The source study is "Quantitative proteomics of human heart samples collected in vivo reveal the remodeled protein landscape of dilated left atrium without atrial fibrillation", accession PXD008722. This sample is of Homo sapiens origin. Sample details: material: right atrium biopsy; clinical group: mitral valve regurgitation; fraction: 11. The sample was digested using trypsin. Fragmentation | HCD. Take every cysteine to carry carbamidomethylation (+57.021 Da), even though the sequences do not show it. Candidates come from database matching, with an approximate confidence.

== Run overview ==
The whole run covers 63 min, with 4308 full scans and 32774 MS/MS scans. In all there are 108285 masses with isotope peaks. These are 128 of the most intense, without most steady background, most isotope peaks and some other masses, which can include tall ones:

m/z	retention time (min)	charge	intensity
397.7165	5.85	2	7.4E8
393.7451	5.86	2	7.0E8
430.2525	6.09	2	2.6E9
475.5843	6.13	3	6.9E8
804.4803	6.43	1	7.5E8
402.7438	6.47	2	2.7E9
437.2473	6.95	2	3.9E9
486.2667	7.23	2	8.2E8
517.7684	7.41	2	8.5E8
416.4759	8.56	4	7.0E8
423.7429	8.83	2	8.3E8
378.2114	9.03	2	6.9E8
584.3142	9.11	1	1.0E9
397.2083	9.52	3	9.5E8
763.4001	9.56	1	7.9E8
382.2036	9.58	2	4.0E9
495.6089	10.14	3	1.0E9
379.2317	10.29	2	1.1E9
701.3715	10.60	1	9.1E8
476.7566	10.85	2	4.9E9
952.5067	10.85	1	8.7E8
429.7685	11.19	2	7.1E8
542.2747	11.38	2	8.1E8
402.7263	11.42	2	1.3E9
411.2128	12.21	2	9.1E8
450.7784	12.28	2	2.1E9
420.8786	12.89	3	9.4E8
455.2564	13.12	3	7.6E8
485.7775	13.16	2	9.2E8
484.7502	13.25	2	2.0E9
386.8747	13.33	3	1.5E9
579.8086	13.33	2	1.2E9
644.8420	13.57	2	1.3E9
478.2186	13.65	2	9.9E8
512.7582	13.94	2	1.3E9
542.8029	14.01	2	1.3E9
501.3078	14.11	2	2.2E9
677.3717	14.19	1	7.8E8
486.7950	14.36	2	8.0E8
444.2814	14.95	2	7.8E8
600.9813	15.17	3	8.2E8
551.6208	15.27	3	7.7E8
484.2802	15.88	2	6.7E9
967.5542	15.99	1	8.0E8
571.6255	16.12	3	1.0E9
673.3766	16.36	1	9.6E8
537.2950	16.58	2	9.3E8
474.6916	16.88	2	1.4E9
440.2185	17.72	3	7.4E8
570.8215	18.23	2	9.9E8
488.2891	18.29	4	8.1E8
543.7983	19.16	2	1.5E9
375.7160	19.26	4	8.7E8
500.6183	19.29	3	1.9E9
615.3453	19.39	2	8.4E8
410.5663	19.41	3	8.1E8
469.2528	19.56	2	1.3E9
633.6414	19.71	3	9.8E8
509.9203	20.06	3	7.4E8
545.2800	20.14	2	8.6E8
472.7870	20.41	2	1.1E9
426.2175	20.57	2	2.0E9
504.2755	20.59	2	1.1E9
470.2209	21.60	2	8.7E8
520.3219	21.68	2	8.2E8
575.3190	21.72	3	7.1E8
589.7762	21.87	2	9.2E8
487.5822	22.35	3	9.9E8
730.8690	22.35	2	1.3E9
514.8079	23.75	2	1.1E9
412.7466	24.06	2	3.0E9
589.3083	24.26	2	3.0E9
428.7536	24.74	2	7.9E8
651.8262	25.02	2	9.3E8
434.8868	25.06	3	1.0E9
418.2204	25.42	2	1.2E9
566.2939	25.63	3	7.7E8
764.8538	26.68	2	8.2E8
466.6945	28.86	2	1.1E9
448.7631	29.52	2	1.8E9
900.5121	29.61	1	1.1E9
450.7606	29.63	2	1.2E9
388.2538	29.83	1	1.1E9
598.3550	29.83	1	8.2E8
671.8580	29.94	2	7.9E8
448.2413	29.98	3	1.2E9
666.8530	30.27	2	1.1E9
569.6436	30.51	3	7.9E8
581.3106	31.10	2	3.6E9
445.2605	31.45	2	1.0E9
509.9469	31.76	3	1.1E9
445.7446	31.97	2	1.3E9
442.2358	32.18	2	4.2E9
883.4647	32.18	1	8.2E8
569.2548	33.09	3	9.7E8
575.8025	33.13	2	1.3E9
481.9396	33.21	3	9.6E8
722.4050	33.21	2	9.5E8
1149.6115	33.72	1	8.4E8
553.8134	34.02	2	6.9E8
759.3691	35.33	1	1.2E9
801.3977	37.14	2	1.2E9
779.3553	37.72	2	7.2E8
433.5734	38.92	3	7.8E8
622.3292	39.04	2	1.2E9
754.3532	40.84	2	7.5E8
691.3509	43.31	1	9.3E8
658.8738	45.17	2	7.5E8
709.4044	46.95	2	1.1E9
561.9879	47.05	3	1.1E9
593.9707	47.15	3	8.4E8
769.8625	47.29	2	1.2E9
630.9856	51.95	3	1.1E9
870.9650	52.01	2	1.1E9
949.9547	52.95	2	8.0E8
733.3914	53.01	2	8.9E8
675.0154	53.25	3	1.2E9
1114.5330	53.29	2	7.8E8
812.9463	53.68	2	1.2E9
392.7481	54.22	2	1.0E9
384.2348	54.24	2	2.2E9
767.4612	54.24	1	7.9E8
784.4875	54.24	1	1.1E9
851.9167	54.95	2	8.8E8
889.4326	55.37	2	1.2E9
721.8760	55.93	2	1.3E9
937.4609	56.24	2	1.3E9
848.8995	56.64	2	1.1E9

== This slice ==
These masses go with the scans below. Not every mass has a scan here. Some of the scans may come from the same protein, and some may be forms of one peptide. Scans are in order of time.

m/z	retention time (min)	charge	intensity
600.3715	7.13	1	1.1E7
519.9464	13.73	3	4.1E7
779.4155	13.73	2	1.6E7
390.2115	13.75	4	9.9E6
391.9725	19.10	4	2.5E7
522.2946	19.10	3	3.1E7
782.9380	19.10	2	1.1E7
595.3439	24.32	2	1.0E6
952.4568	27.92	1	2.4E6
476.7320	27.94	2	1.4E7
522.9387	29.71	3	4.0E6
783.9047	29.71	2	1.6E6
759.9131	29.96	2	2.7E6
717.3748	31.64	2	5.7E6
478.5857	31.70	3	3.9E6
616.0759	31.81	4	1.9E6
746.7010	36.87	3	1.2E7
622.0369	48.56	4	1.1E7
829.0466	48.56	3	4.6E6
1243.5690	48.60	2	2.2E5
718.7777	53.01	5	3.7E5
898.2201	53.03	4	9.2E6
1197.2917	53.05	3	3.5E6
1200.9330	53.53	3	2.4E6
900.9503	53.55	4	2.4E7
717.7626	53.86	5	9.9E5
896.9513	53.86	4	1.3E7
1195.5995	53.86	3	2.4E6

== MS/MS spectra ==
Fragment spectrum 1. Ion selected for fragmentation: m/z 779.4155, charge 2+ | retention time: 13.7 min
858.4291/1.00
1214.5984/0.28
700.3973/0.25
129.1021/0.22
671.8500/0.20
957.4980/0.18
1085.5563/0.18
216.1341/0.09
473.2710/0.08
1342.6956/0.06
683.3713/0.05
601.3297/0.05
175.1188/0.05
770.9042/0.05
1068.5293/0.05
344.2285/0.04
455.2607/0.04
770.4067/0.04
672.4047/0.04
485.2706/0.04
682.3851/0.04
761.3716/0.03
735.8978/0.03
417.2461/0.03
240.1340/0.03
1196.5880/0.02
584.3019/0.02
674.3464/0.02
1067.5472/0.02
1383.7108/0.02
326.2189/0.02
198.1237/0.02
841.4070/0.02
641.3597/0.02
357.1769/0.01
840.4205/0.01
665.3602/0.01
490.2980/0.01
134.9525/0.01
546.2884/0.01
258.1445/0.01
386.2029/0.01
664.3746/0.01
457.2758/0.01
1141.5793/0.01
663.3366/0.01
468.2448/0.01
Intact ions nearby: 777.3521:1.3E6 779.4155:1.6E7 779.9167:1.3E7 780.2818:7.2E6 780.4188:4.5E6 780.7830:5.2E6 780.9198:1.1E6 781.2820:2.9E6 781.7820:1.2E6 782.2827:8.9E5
What each peak is: 175.1188 y1, 198.1237 b2-H2O, 216.1341 b2, 240.1340 int KE-H2O, 258.1445 int KE, 326.2189 b3-H2O, 344.2285 b3, 357.1769 int EQV, 386.2029 int KEQ, 417.2461 y3, 455.2607 b4-H2O, 473.2710 b4, 485.2706 int KEQV, 546.2884 y4, 584.3019 b5-NH3, 601.3297 b5, 663.3366 y12-NH3++, 671.8500 y12++, 672.4047 a6, 674.3464 y6, 682.3851 b6-H2O, 683.3713 b6-NH3, 700.3973 b6, 735.8978 y13++, 761.3716 y7, 770.4067 parent-H2O++, 770.9042 parent-NH3++, 840.4205 y8-H2O, 841.4070 y8-NH3, 858.4291 y8, 957.4980 y9, 1067.5472 y10-H2O, 1068.5293 y10-NH3, 1085.5563 y10, 1141.5793 b11, 1196.5880 y11-H2O, 1214.5984 y11, 1342.6956 y12, 1383.7108 b13
Shortlist:
- SKKEQVPSGAELER | confident
From: LIM domain only protein 7 (LMO7, Q8WWI1)

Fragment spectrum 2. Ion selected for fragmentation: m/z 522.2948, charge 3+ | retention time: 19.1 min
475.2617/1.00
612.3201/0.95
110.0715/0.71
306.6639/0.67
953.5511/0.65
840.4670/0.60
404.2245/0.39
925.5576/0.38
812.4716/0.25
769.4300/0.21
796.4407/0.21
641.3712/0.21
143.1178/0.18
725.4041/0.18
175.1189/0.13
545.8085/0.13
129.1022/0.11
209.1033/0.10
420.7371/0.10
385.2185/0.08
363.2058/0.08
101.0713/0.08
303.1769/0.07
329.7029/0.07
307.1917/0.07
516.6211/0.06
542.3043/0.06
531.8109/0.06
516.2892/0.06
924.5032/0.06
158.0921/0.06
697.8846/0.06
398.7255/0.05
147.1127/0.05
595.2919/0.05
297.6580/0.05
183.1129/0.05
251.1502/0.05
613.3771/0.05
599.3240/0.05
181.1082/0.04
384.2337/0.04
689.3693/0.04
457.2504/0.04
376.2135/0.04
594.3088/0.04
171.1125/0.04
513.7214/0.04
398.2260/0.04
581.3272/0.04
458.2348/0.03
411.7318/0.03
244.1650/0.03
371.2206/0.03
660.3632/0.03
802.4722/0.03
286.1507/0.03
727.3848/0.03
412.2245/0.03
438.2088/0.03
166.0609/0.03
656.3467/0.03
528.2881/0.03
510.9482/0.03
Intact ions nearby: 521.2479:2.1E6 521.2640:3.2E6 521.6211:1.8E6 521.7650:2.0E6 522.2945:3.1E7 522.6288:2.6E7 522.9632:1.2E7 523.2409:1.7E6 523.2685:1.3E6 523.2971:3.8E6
What each peak is: 101.0713 Imm-Q, 110.0715 Imm-H, 143.1178 a2, 158.0921 y1-NH3, 171.1125 b2, 175.1189 y1, 181.1082 int HA-CO, 209.1033 int HA, 251.1502 int LH, 286.1507 y3-NH3, 297.6580 y6-H2O++, 303.1769 y3, 306.6639 y6++, 363.2058 y7++, 376.2135 b8-H2O++, 384.2337 b4, 385.2185 b8++, 398.7255 y8++, 404.2245 y4, 411.7318 b9-H2O++, 412.2245 b9-NH3++, 420.7371 b9++, 457.2504 y5-H2O, 458.2348 y5-NH3, 475.2617 y5, 516.2892 parent-H2O+++, 516.6211 parent-NH3+++, 542.3043 b6, 545.8085 b11++, 581.3272 b12++, 594.3088 y6-H2O, 595.2919 y6-NH3, 612.3201 y6, 613.3771 a7, 641.3712 b7, 660.3632 b14++, 689.3693 y14-NH3++, 697.8846 y14++, 725.4041 y7, 769.4300 b8, 796.4407 y8, 812.4716 a9, 840.4670 b9, 924.5032 y9, 925.5576 a10, 953.5511 b10
Shortlist:
- GIGRGTVQALHATGAR | confident
From: L-xylulose reductase (DCXR, Q7Z4W1)

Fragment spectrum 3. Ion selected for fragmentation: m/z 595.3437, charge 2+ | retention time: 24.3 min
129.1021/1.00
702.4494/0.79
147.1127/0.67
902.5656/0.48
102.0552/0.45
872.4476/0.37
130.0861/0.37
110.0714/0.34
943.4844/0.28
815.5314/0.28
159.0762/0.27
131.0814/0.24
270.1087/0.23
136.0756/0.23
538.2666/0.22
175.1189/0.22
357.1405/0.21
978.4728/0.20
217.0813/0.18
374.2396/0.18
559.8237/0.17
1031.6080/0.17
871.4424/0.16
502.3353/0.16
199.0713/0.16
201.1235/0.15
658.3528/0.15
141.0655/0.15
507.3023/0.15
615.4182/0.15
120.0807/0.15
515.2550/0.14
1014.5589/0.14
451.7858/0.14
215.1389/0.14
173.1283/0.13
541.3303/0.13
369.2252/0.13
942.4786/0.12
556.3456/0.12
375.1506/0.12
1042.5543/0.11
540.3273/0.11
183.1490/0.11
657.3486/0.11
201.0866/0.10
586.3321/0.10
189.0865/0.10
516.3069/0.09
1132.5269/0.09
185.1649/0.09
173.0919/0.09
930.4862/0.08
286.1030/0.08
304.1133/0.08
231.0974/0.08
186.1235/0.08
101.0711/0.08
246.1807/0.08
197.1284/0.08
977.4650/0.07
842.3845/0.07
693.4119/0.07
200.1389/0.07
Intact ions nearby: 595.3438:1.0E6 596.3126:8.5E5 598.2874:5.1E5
What each peak is: 102.0552 Imm-E, 129.1021 y1-H2O, 130.0861 y1-NH3, 131.0814 a2, 141.0655 b2-H2O, 147.1127 y1, 159.0762 b2, 173.1283 int SI-CO, 189.0865 int SE-CO, 199.0713 int SE-H2O, 201.1235 int SI, 217.0813 int SE, 270.1087 b3-H2O, 286.1030 int SES-H2O, 304.1133 int SES, 357.1405 b4-H2O, 374.2396 y3, 375.1506 b4, 451.7858 y8++, 502.3353 y4, 507.3023 y9-H2O++, 516.3069 y9++, 559.8237 y10++, 586.3321 parent-H2O++, 615.4182 y5, 702.4494 y6, 815.5314 y7, 902.5656 y8, 930.4862 b9, 1031.6080 y9
Shortlist:
- ASESISLKNLK | confident
From: LIM domain only protein 7 (LMO7, Q8WWI1)

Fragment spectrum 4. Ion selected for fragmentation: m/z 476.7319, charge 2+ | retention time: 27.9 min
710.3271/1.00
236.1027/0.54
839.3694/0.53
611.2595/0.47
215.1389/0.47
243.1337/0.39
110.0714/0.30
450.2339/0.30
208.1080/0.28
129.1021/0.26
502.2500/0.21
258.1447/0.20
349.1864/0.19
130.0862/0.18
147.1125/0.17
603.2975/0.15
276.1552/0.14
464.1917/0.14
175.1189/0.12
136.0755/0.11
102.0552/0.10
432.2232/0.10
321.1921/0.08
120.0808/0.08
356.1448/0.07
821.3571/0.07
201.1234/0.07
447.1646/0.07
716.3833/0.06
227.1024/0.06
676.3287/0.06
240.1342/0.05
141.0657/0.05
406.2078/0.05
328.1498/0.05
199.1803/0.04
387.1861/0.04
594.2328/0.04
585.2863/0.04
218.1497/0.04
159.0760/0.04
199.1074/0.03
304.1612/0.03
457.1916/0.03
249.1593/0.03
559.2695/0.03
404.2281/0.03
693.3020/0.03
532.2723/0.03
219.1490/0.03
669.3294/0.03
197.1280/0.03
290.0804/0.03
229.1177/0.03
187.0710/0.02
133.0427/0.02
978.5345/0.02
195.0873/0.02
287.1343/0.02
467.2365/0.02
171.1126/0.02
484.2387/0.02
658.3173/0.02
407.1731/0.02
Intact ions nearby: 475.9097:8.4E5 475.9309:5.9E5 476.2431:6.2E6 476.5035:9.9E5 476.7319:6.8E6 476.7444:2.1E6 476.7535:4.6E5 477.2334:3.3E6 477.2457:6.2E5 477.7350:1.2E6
What each peak is: 102.0552 Imm-E, 120.0808 Imm-F, 133.0427 Imm-C(cam), 175.1189 y1, 201.1234 int EV-CO, 215.1389 a2, 229.1177 int EV, 243.1337 b2, 287.1343 y2-NH3, 290.0804 int CE, 304.1612 y2, 407.1731 int VFC, 447.1646 y3-NH3, 464.1917 y3, 594.2328 y4-NH3, 611.2595 y4, 693.3020 y5-NH3, 710.3271 y5, 821.3571 y6-H2O, 839.3694 y6
Shortlist:
- IEVFCER | confident
From: Peptidyl-prolyl cis-trans isomerase-like 3 (PPIL3, Q9H2H8)

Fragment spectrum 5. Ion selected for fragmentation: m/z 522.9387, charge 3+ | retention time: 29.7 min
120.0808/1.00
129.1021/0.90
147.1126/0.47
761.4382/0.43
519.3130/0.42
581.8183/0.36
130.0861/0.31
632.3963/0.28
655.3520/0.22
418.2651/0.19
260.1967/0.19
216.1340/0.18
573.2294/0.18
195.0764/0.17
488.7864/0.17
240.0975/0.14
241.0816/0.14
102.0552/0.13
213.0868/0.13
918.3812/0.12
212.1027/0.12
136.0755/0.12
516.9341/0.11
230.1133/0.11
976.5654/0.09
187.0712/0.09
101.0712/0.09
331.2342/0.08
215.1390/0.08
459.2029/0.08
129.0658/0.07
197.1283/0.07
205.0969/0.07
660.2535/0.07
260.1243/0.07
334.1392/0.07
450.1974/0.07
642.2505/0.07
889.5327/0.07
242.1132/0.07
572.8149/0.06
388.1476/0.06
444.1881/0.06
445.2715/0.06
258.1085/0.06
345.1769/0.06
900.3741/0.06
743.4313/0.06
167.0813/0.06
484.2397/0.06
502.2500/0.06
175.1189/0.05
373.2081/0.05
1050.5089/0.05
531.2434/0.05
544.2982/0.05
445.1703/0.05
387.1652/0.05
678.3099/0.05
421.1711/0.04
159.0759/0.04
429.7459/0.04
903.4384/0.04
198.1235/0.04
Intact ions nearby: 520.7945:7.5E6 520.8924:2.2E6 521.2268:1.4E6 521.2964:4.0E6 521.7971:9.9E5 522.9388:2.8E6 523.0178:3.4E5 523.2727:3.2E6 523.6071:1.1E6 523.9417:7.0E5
What each peak is: 101.0712 a1, 102.0552 Imm-E, 120.0808 Imm-F, 129.1021 y1-H2O, 130.0861 y1-NH3, 147.1126 y1, 159.0759 int SA, 187.0712 int GE, 197.1283 int IT-H2O, 198.1235 int SK-H2O, 205.0969 int FG, 215.1390 int IT, 216.1340 int SK, 230.1133 a2, 240.0975 b2-H2O, 241.0816 b2-NH3, 242.1132 int TSA-H2O, 258.1085 b2, 260.1243 int TSA, 260.1967 y2, 331.2342 y3, 334.1392 int EFG, 345.1769 int ESK, 373.2081 int ITSA, 387.1652 b3-H2O, 388.1476 b3-NH3, 418.2651 y4, 421.1711 int FGES, 444.1881 b4-H2O, 445.1703 b4-NH3, 445.2715 y8++, 459.2029 b8-H2O++, 488.7864 y9++, 516.9341 parent-H2O+++, 519.3130 y5, 544.2982 y10-H2O++, 572.8149 y11-H2O++, 573.2294 b5-H2O, 581.8183 y11++, 632.3963 y6, 655.3520 y12++, 743.4313 y7-H2O, 761.4382 y7, 889.5327 y8, 918.3812 b8-NH3, 976.5654 y9
Shortlist:
- QEFGESKEITSAIK | confident
From: Methylmalonyl-CoA mutase, mitochondrial (MMUT, P22033)

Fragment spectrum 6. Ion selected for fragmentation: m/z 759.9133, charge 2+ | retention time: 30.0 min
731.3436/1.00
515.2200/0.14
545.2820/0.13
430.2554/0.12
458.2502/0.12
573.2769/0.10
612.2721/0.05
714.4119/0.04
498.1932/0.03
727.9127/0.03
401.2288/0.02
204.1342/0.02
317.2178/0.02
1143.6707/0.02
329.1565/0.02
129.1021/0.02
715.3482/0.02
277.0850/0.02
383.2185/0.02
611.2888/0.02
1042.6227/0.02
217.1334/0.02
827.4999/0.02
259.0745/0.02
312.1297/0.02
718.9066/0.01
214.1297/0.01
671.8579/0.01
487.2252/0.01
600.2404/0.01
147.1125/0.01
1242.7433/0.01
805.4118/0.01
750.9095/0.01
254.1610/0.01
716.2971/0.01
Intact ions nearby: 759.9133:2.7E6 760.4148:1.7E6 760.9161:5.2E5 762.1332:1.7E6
What each peak is: 129.1021 y1-H2O, 147.1125 y1, 204.1342 y2, 259.0745 b2-H2O, 277.0850 b2, 317.2178 y3, 714.4119 y7, 727.9127 parent-CH4SO++, 750.9095 parent-H2O++, 805.4118 b7, 827.4999 y8, 1042.6227 y10, 1143.6707 y11, 1242.7433 y12
Shortlist:
- EM(+15.99)VTSKLPNSVLGK | fairly confident
From: EH domain-containing protein 4 (EHD4, Q9H223)

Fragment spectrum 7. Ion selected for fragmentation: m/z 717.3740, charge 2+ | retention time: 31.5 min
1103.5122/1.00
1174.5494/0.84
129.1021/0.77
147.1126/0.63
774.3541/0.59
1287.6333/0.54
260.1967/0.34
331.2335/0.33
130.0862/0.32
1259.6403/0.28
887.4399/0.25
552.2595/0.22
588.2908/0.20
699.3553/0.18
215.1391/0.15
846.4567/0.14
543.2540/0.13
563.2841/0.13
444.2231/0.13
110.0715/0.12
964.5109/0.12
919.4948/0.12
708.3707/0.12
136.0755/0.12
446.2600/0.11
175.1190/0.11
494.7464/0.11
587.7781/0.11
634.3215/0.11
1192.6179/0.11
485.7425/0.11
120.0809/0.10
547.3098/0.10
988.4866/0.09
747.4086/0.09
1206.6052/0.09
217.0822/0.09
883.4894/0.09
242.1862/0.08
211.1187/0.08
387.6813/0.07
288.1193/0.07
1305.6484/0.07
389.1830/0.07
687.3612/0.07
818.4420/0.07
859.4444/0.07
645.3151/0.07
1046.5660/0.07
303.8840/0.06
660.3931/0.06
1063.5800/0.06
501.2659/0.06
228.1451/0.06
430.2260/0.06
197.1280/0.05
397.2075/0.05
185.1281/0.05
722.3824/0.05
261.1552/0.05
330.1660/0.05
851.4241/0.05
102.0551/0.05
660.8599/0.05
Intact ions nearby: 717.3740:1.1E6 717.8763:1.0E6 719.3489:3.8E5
What each peak is: 102.0551 Imm-E, 129.1021 y1-H2O, 130.0862 y1-NH3, 147.1126 y1, 185.1281 int AL, 197.1280 int IT-H2O, 211.1187 b2-NH3, 215.1391 int IT, 217.0822 int TD, 228.1451 b2, 242.1862 y2-H2O, 260.1967 y2, 288.1193 int TDA, 330.1660 int ITD, 331.2335 y3, 387.6813 b7++, 444.2231 b8++, 446.2600 y4, 485.7425 b9-H2O++, 494.7464 b9++, 543.2540 b10-H2O++, 547.3098 y5, 552.2595 b10++, 587.7781 b11++, 588.2908 b5, 645.3151 b6, 660.3931 y6, 708.3707 parent-H2O++, 774.3541 b7, 846.4567 y8, 859.4444 a8, 887.4399 b8, 988.4866 b9, 1046.5660 y10, 1103.5122 b10, 1174.5494 b11, 1206.6052 y11, 1259.6403 a12, 1287.6333 b12
Shortlist:
- ARCTVGEITDALK | confident
From: Methylmalonyl-CoA mutase, mitochondrial (MMUT, P22033)

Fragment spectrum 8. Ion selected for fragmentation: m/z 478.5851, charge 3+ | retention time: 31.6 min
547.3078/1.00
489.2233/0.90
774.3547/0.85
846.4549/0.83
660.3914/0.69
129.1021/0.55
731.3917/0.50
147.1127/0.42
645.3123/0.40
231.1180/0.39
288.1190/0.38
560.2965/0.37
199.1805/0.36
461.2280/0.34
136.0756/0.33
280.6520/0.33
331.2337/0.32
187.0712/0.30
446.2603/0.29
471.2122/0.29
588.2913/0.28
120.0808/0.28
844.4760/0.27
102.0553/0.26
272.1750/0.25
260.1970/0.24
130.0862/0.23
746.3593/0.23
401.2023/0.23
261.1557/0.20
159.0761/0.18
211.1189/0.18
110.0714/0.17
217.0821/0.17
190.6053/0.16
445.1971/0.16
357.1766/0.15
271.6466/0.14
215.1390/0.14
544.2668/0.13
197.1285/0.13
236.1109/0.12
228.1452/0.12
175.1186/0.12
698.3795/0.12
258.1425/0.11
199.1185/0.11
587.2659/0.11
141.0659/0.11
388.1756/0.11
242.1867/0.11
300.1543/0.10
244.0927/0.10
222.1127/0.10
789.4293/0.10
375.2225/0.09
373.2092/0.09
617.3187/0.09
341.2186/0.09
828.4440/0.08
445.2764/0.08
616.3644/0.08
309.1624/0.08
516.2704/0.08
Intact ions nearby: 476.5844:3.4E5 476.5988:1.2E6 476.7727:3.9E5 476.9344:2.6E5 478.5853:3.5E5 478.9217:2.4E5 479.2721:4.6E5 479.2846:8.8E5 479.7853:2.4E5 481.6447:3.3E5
Same neutral mass as scan 7, at another charge and at about the same time. Shared peaks include that scan's b7, y1, y2, y3, y4, y5, y6 and y8.
What each peak is: 102.0553 Imm-E, 129.1021 y1-H2O, 130.0862 y1-NH3, 147.1127 y1, 159.0761 int GE-CO, 187.0712 int GE, 197.1285 int IT-H2O, 211.1189 b2-NH3, 215.1390 int IT, 217.0821 int TD, 228.1452 b2, 236.1109 b4-H2O++, 242.1867 y2-H2O, 258.1425 int TVG, 260.1970 y2, 288.1190 int TDA, 300.1543 int GEI, 331.2337 y3, 388.1756 b3, 401.2023 int GEIT, 446.2603 y4, 461.2280 a4, 471.2122 b4-H2O, 489.2233 b4, 547.3078 y5, 560.2965 a5, 588.2913 b5, 617.3187 a6, 645.3123 b6, 660.3914 y6, 746.3593 a7, 774.3547 b7, 789.4293 y7, 828.4440 y8-H2O, 846.4549 y8
Shortlist:
- ARCTVGEITDALK | confident
From: Methylmalonyl-CoA mutase, mitochondrial (MMUT, P22033)

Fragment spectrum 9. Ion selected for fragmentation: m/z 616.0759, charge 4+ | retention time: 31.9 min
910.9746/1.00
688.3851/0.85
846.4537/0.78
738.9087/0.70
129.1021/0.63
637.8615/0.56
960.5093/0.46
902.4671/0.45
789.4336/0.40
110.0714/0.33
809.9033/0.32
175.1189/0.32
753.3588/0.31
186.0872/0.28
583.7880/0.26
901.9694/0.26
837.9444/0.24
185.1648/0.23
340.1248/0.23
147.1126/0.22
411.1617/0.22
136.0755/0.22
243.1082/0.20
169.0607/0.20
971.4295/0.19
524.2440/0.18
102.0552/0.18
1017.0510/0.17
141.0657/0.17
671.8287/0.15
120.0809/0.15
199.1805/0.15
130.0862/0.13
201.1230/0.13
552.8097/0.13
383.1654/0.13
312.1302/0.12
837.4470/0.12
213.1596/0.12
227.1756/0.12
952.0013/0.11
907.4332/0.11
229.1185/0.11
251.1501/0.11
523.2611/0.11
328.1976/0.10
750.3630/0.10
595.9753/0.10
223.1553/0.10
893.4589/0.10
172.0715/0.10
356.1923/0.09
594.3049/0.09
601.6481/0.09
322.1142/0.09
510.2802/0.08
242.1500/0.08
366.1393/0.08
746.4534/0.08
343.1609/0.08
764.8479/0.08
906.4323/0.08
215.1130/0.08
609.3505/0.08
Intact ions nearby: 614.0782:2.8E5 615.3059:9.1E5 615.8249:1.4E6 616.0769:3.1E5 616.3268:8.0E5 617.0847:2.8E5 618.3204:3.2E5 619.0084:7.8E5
What each peak is: 102.0552 Imm-E, 169.0607 b2-NH3, 172.0715 int NG, 175.1189 y1, 185.1648 int LV-CO, 186.0872 b2, 201.1230 int IS, 213.1596 int LV, 215.1130 a3, 229.1185 int VE, 242.1500 int GAL, 243.1082 b3, 340.1248 b5-NH3, 343.1609 int VEN, 411.1617 b6-NH3, 523.2611 b7-H2O, 524.2440 b7-NH3, 552.8097 y9++, 609.3505 y10++, 637.8615 y11++, 688.3851 y12++, 738.9087 y13++, 746.4534 y6, 789.4336 y14++, 837.4470 y15-H2O++, 837.9444 y15-NH3++, 846.4537 y15++, 901.9694 y16-H2O++, 902.4671 y16-NH3++, 910.9746 y16++, 952.0013 y17-NH3++, 960.5093 y17++, 1017.0510 y18++
Shortlist:
- ANGGGALVENTTTGISRDTQTLKR via the M+1 peak | confident
From: N-acetyltaurine hydrolase (PTER, Q96BW5)

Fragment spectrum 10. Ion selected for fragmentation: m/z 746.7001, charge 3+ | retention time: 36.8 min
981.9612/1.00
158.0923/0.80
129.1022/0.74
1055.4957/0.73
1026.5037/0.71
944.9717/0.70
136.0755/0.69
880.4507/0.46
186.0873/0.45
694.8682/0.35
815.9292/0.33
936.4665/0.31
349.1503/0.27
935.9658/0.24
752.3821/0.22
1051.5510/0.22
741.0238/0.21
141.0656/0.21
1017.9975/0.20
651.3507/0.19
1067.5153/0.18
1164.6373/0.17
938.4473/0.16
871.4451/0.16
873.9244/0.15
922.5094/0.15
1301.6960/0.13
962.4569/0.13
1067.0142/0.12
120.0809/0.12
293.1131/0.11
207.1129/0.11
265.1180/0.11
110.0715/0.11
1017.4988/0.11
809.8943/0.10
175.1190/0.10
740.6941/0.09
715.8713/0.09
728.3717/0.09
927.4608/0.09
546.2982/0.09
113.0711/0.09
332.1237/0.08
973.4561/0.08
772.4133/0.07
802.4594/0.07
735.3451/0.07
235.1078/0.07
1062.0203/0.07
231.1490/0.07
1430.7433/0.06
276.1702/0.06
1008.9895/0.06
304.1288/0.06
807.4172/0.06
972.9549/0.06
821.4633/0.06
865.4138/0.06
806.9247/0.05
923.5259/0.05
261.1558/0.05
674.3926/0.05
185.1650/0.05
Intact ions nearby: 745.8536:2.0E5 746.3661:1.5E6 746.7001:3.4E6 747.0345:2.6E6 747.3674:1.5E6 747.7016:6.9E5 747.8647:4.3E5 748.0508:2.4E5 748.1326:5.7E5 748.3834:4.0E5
What each peak is: 120.0809 Imm-F, 158.0923 y1-NH3, 175.1190 y1, 276.1702 b2, 651.3507 y10++, 694.8682 y11++, 740.6941 parent-H2O+++, 741.0238 parent-NH3+++, 752.3821 y12++, 802.4594 y6, 809.8943 y13++, 865.4138 y14-NH3++, 873.9244 y14++, 938.4473 y15++, 972.9549 y16-H2O++, 973.4561 y16-NH3++, 981.9612 y16++, 1055.4957 y17++, 1301.6960 y10
Shortlist:
- KFSEQDDSVERDIILQCR | confident
From: LIM domain only protein 7 (LMO7, Q8WWI1)
Likely co-fragmented peptide: NAYEESLEHLETFKRENK (3+, m/z 746.37): 186.0873 b2, 261.1558 y2, 349.1503 b3, 546.2982 y4, 674.3926 y5, 821.4633 y6, 922.5094 y7, 1051.5510 y8, 1164.6373 y9, 1430.7433 y11

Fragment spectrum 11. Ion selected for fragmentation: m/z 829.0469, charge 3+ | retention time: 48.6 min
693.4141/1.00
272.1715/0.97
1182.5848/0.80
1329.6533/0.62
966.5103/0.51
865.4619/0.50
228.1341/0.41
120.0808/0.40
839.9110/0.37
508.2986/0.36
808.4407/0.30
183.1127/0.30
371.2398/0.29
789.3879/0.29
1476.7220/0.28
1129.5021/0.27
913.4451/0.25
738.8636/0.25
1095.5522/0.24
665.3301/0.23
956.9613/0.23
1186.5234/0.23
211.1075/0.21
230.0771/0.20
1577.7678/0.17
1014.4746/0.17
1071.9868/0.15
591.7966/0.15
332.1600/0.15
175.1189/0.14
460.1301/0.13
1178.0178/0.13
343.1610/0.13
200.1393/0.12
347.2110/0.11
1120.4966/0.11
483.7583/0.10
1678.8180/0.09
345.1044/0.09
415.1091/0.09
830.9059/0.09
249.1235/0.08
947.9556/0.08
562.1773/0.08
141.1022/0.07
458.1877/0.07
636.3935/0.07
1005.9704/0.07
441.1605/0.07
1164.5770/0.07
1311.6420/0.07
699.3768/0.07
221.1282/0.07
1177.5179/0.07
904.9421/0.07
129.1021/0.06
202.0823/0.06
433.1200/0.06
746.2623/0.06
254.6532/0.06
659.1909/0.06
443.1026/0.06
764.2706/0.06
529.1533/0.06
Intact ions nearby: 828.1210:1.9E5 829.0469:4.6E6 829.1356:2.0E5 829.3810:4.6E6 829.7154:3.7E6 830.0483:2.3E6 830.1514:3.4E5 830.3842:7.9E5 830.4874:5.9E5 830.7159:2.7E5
What each peak is: 120.0808 Imm-F, 175.1189 y1, 200.1393 a2, 202.0823 int ND-CO, 211.1075 b2-NH3, 221.1282 int FT-CO, 228.1341 b2, 230.0771 int ND, 249.1235 int FT, 254.6532 y4++, 272.1715 y2, 343.1610 b3, 345.1044 int NDD, 347.2110 y6++, 371.2398 y3, 433.1200 int DDDS, 441.1605 b4-NH3, 458.1877 b4, 460.1301 int NDDD, 483.7583 y9++, 508.2986 y4, 591.7966 y11++, 636.3935 y5, 665.3301 y12++, 693.4141 y6, 738.8636 y13++, 789.3879 y14++, 808.4407 y7, 830.9059 y15-H2O++, 839.9110 y15++, 865.4619 y8, 913.4451 y16++, 947.9556 y17-H2O++, 956.9613 y17++, 966.5103 y9, 1005.9704 y18-NH3++, 1014.4746 y18++, 1071.9868 y19++, 1095.5522 y10, 1120.4966 y20-H2O++, 1129.5021 y20++, 1164.5770 y11-H2O, 1177.5179 y21-H2O++, 1178.0178 y21-NH3++, 1182.5848 y11, 1186.5234 y21++, 1311.6420 y12-H2O, 1329.6533 y12, 1476.7220 y13, 1577.7678 y14, 1678.8180 y15
Shortlist:
- INDDDSFTTFFSETGN(+0.98)GKHVPR | confident
From: Tubulin alpha-8 chain (TUBA8, Q9NY65)

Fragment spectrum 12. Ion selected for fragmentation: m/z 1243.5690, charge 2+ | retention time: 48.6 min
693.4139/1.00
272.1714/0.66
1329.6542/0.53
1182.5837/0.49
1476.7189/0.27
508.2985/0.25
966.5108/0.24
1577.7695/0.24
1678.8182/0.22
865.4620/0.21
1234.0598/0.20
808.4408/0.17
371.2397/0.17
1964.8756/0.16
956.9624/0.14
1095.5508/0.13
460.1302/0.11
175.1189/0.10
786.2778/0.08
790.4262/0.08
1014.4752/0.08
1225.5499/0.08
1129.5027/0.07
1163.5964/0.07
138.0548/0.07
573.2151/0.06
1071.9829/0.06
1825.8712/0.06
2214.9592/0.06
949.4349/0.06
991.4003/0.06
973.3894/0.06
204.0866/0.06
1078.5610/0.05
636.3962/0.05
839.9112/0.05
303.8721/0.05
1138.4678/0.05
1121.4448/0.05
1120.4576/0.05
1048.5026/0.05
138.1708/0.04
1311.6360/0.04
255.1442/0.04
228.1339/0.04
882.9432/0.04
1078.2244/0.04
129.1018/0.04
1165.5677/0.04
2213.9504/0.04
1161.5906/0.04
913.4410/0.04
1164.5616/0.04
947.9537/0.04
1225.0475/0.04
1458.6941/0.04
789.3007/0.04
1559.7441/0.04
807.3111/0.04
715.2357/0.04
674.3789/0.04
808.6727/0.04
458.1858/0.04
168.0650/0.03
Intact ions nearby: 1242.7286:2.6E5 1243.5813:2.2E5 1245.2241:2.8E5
What each peak is: 175.1189 y1, 228.1339 b2, 255.1442 y2-NH3, 272.1714 y2, 371.2397 y3, 458.1858 b4, 460.1302 int NDDD, 508.2985 y4, 573.2151 b5, 636.3962 y5, 693.4139 y6, 789.3007 b7-H2O, 807.3111 b7, 808.4408 y7, 839.9112 y15++, 865.4620 y8, 913.4410 y16++, 947.9537 y17-H2O++, 956.9624 y17++, 966.5108 y9, 991.4003 b9-H2O, 1014.4752 y18++, 1071.9829 y19++, 1095.5508 y10, 1129.5027 y20++, 1138.4678 b10-H2O, 1165.5677 y11-NH3, 1182.5837 y11, 1234.0598 parent-H2O++, 1311.6360 y12-H2O, 1329.6542 y12, 1476.7189 y13, 1559.7441 y14-H2O, 1577.7695 y14, 1678.8182 y15, 1825.8712 y16, 2213.9504 b20, 2214.9592 b20 isotope
Shortlist:
- INDDDSFTTFFSETGN(+0.98)GKHVPR via the M+1 peak | fairly confident
From: Tubulin alpha-8 chain (TUBA8, Q9NY65)

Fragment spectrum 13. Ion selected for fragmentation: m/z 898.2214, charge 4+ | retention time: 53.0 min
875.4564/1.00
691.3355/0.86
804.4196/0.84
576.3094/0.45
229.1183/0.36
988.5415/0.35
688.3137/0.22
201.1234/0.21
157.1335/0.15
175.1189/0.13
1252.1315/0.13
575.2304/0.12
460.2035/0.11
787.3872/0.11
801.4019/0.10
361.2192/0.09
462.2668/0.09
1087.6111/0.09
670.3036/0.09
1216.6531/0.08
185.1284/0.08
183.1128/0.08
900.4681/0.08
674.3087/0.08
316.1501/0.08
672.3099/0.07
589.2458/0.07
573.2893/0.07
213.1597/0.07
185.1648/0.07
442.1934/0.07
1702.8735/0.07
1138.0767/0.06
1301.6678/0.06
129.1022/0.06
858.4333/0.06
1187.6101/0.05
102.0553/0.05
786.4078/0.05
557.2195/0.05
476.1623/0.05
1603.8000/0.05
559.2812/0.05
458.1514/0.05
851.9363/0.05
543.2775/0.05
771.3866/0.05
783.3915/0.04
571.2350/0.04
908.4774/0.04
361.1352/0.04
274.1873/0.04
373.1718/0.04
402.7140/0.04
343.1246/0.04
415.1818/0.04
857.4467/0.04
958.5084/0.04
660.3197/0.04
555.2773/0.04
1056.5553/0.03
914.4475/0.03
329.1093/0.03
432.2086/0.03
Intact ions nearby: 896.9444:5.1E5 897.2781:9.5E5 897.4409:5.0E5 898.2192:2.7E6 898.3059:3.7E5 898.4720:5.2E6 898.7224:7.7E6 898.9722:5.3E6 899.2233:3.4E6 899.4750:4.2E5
What each peak is: 102.0553 Imm-E, 157.1335 int LA-CO, 175.1189 y1, 185.1284 int LA, 185.1648 int VI-CO, 201.1234 a2, 213.1597 int VI, 229.1183 b2, 274.1873 y2, 316.1501 b3, 361.1352 int SGSE, 361.2192 y3, 373.1718 b4, 402.7140 y7++, 415.1818 int EDAV, 432.2086 a5, 442.1934 b5-H2O, 460.2035 b5, 462.2668 y4, 559.2812 y5-NH3, 571.2350 b6-H2O, 576.3094 y5, 589.2458 b6, 660.3197 a7, 670.3036 b7-H2O, 674.3087 y6-NH3, 688.3137 b7, 691.3355 y6, 783.3915 b8-H2O, 786.4078 y7-H2O, 787.3872 y7-NH3, 801.4019 b8, 804.4196 y7, 857.4467 y8-H2O, 858.4333 y8-NH3, 875.4564 y8, 900.4681 b9, 988.5415 y9, 1056.5553 b11, 1087.6111 y10, 1138.0767 b21++, 1187.6101 b22++, 1216.6531 y11, 1252.1315 b23++, 1301.6678 b24++
Shortlist:
- IDSGSEVIVGVNKYQLEKEDAVEVLAIDNTSVR | confident
From: Methylmalonyl-CoA mutase, mitochondrial (MMUT, P22033)

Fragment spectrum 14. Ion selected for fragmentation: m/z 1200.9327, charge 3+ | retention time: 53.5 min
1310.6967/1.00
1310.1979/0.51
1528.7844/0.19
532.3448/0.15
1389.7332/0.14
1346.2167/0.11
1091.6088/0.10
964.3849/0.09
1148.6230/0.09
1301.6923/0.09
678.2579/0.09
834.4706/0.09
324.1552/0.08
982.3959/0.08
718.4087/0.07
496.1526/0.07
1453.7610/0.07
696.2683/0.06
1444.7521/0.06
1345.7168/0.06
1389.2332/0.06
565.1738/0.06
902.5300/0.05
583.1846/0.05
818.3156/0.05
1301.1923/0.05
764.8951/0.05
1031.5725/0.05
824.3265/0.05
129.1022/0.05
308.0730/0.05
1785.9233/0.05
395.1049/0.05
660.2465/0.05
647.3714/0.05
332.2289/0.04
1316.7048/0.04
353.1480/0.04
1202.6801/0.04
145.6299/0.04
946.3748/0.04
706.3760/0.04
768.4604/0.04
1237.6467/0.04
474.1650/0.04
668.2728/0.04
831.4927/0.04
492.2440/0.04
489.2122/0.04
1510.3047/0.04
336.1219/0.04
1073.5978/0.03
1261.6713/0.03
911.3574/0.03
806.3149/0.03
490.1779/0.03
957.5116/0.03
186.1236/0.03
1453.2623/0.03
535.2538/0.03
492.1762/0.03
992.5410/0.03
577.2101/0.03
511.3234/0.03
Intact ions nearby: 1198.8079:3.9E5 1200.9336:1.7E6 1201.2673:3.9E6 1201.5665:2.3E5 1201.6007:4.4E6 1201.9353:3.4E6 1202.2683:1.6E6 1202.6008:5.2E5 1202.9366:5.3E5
What each peak is: 129.1022 y1-H2O, 186.1236 int KG, 308.0730 int M(+15.99)C, 324.1552 int PPE, 332.2289 y3, 336.1219 b3, 395.1049 int SM(+15.99)C, 489.2122 int CSIQ, 492.2440 int PPEPA, 496.1526 b4, 511.3234 int PATLK, 532.3448 y5, 565.1738 b5-H2O, 583.1846 b5, 647.3714 y6, 668.2728 a6, 678.2579 b6-H2O, 696.2683 b6, 718.4087 y7, 764.8951 y15++, 806.3149 b7-H2O, 824.3265 b7, 831.4927 y8, 902.5300 y9, 911.3574 b8, 957.5116 y19++, 964.3849 b9-H2O, 982.3959 b9, 1031.5725 y10, 1148.6230 y23++, 1261.6713 y25++, 1301.1923 y26-H2O++, 1301.6923 y26-NH3++, 1310.1979 y26++, 1310.6967 y26++ isotope, 1316.7048 y13, 1345.7168 y27++, 1346.2167 y27++ isotope, 1389.2332 y28++, 1389.7332 y28++ isotope, 1444.7521 y29-NH3++, 1453.2623 y29++, 1453.7610 y29++ isotope, 1528.7844 y15, 1785.9233 y18
Shortlist:
- TSM(+15.99)CSIQSAPPEPATLKGTVPDDAVEALADSLGKK | confident
From: Calpastatin (CAST, P20810)

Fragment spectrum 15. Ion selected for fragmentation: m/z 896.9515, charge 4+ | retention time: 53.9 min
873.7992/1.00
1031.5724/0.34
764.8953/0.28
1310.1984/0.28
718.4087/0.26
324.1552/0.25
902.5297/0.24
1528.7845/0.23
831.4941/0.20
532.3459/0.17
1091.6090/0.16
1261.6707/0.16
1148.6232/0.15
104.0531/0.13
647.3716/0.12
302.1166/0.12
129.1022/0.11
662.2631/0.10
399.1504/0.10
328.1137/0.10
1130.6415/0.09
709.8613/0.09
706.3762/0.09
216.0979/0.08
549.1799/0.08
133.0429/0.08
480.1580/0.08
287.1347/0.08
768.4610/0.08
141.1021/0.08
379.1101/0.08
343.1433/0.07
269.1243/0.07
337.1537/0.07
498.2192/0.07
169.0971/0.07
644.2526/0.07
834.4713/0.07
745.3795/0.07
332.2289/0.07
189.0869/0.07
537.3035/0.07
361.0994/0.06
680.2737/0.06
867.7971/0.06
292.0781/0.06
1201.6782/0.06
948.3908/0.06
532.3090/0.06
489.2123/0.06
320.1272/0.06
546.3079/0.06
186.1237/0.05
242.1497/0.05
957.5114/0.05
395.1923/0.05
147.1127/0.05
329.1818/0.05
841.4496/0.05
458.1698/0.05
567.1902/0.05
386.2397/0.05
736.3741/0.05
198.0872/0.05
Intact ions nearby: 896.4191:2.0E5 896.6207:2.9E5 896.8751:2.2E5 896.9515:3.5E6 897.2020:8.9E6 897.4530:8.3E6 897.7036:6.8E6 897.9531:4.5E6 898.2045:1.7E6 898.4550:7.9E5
Compared with scan 14, the neutral mass is about 16.00 Da lighter. Shared peaks include that scan's y9, y10, y15, y15++, y19++, y23++, y25++ and y26++. Moved by the same mass: scan 14's b3 to 320.1272, b4 to 480.1580, b5 to 567.1902, b6 to 680.2737.
What each peak is: 104.0531 Imm-M, 129.1022 y1-H2O, 133.0429 Imm-C(cam), 141.1021 int AP-CO, 147.1127 y1, 169.0971 int AP, 186.1237 int KG, 189.0869 b2, 198.0872 int QS-H2O, 216.0979 int QS, 242.1497 int IQ, 269.1243 int QSA-H2O, 287.1347 int QSA, 292.0781 int MC, 302.1166 b3-H2O, 320.1272 b3, 324.1552 int PPE, 328.1137 int PDD, 329.1818 int SIQ, 332.2289 y3, 361.0994 int SMC-H2O, 379.1101 int SMC, 386.2397 int KGTV, 395.1923 int APPE, 399.1504 int PDDA, 480.1580 b4, 489.2123 int CSIQ, 498.2192 int PDDAV, 532.3459 y5, 549.1799 b5-H2O, 567.1902 b5, 647.3716 y6, 662.2631 b6-H2O, 680.2737 b6, 718.4087 y7, 764.8953 y15++, 831.4941 y8, 841.4496 y25+++, 873.7992 y26+++, 902.5297 y9, 948.3908 b9-H2O, 957.5114 y19++, 1031.5724 y10, 1130.6415 y11, 1148.6232 y23++, 1201.6782 y12, 1261.6707 y25++, 1310.1984 y26++, 1528.7845 y15
Shortlist:
- TSMCSIQSAPPEPATLKGTVPDDAVEALADSLGKK | confident
From: Calpastatin (CAST, P20810)

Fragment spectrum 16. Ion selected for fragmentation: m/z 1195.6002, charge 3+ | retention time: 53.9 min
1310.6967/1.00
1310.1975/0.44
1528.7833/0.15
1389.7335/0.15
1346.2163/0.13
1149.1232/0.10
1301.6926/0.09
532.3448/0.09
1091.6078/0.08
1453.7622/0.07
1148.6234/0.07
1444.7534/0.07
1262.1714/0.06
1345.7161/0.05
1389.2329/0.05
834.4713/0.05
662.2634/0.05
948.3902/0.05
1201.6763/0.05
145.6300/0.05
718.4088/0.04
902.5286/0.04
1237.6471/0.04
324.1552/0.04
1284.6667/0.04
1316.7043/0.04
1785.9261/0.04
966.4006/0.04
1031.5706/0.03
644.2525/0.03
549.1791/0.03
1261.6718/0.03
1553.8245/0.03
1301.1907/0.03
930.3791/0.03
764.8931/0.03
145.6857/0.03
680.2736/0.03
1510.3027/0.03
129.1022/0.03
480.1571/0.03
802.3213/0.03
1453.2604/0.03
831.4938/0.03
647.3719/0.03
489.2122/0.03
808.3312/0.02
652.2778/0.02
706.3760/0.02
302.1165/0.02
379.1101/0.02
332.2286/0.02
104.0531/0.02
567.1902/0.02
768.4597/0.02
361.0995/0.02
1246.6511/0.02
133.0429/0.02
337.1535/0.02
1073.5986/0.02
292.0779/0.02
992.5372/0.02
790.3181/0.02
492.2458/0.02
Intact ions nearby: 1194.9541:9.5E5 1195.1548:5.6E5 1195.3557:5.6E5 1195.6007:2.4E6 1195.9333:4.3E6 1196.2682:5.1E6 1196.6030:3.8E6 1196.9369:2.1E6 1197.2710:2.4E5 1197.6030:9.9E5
The same neutral mass as scan 15, in a different charge state and at about the same time. Recurring here: that scan's y9, y10, y12, y15, y15++, y23++, y25++ and y26++.
What each peak is: 104.0531 Imm-M, 129.1022 y1-H2O, 133.0429 Imm-C(cam), 292.0779 int MC, 302.1165 b3-H2O, 324.1552 int PPE, 332.2286 y3, 361.0995 int SMC-H2O, 379.1101 int SMC, 480.1571 b4, 489.2122 int CSIQ, 492.2458 int PPEPA, 532.3448 y5, 549.1791 b5-H2O, 567.1902 b5, 647.3719 y6, 652.2778 a6, 662.2634 b6-H2O, 680.2736 b6, 718.4088 y7, 764.8931 y15++, 790.3181 b7-H2O, 808.3312 b7, 831.4938 y8, 902.5286 y9, 948.3902 b9-H2O, 966.4006 b9, 1031.5706 y10, 1148.6234 y23++, 1149.1232 y23++ isotope, 1201.6763 y12, 1261.6718 y25++, 1262.1714 y25++ isotope, 1301.1907 y26-H2O++, 1301.6926 y26-NH3++, 1310.1975 y26++, 1310.6967 y26++ isotope, 1316.7043 y13, 1345.7161 y27++, 1346.2163 y27++ isotope, 1389.2329 y28++, 1389.7335 y28++ isotope, 1444.7534 y29-NH3++, 1453.2604 y29++, 1453.7622 y29++ isotope, 1528.7833 y15, 1785.9261 y18
Shortlist:
- TSMCSIQSAPPEPATLKGTVPDDAVEALADSLGKK | confident
From: Calpastatin (CAST, P20810)

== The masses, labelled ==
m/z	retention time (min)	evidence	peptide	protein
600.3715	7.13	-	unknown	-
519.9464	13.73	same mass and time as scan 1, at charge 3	SKKEQVPSGAELER	LMO7
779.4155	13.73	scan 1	SKKEQVPSGAELER	LMO7
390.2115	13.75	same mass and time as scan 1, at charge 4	SKKEQVPSGAELER	LMO7
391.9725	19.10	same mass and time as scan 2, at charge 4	GIGRGTVQALHATGAR	DCXR
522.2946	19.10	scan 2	GIGRGTVQALHATGAR	DCXR
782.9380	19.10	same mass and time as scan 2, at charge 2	GIGRGTVQALHATGAR	DCXR
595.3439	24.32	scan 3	ASESISLKNLK	LMO7
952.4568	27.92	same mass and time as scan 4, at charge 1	IEVFCER	PPIL3
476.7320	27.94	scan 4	IEVFCER	PPIL3
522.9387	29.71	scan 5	QEFGESKEITSAIK	MMUT
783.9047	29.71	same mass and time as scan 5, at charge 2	QEFGESKEITSAIK	MMUT
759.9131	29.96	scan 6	EM(+15.99)VTSKLPNSVLGK	EHD4
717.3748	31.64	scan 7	ARCTVGEITDALK	MMUT
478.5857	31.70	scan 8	ARCTVGEITDALK	MMUT
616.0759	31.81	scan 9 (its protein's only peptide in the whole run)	ANGGGALVENTTTGISRDTQTLKR via the M+1 peak	PTER (rests on one peptide)
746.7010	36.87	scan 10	KFSEQDDSVERDIILQCR	LMO7
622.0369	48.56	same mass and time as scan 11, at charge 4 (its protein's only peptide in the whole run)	INDDDSFTTFFSETGN(+0.98)GKHVPR	TUBA8 (rests on one peptide)
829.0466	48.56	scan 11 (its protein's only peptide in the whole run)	INDDDSFTTFFSETGN(+0.98)GKHVPR	TUBA8 (rests on one peptide)
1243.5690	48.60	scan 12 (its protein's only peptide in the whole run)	INDDDSFTTFFSETGN(+0.98)GKHVPR via the M+1 peak	TUBA8 (rests on one peptide)
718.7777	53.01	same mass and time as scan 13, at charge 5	IDSGSEVIVGVNKYQLEKEDAVEVLAIDNTSVR	MMUT
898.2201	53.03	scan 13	IDSGSEVIVGVNKYQLEKEDAVEVLAIDNTSVR	MMUT
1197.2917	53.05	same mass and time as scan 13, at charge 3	IDSGSEVIVGVNKYQLEKEDAVEVLAIDNTSVR	MMUT
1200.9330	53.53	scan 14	TSM(+15.99)CSIQSAPPEPATLKGTVPDDAVEALADSLGKK	CAST
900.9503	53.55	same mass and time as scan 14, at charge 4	TSM(+15.99)CSIQSAPPEPATLKGTVPDDAVEALADSLGKK	CAST
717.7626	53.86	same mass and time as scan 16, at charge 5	TSMCSIQSAPPEPATLKGTVPDDAVEALADSLGKK	CAST
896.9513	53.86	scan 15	TSMCSIQSAPPEPATLKGTVPDDAVEALADSLGKK	CAST
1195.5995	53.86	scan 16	TSMCSIQSAPPEPATLKGTVPDDAVEALADSLGKK	CAST

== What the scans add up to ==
- Scans 1, 3 and 10: 3 peptides of LIM domain only protein 7 (LMO7, Q8WWI1). These scans cover residues 538-555, 1184-1194 and 1454-1467 of its 1683 residues.
- Scans 5, 7, 8 and 13: 3 peptides of Methylmalonyl-CoA mutase, mitochondrial (MMUT, P22033). These scans cover residues 479-511, 558-570 and 589-602 of its 750 residues.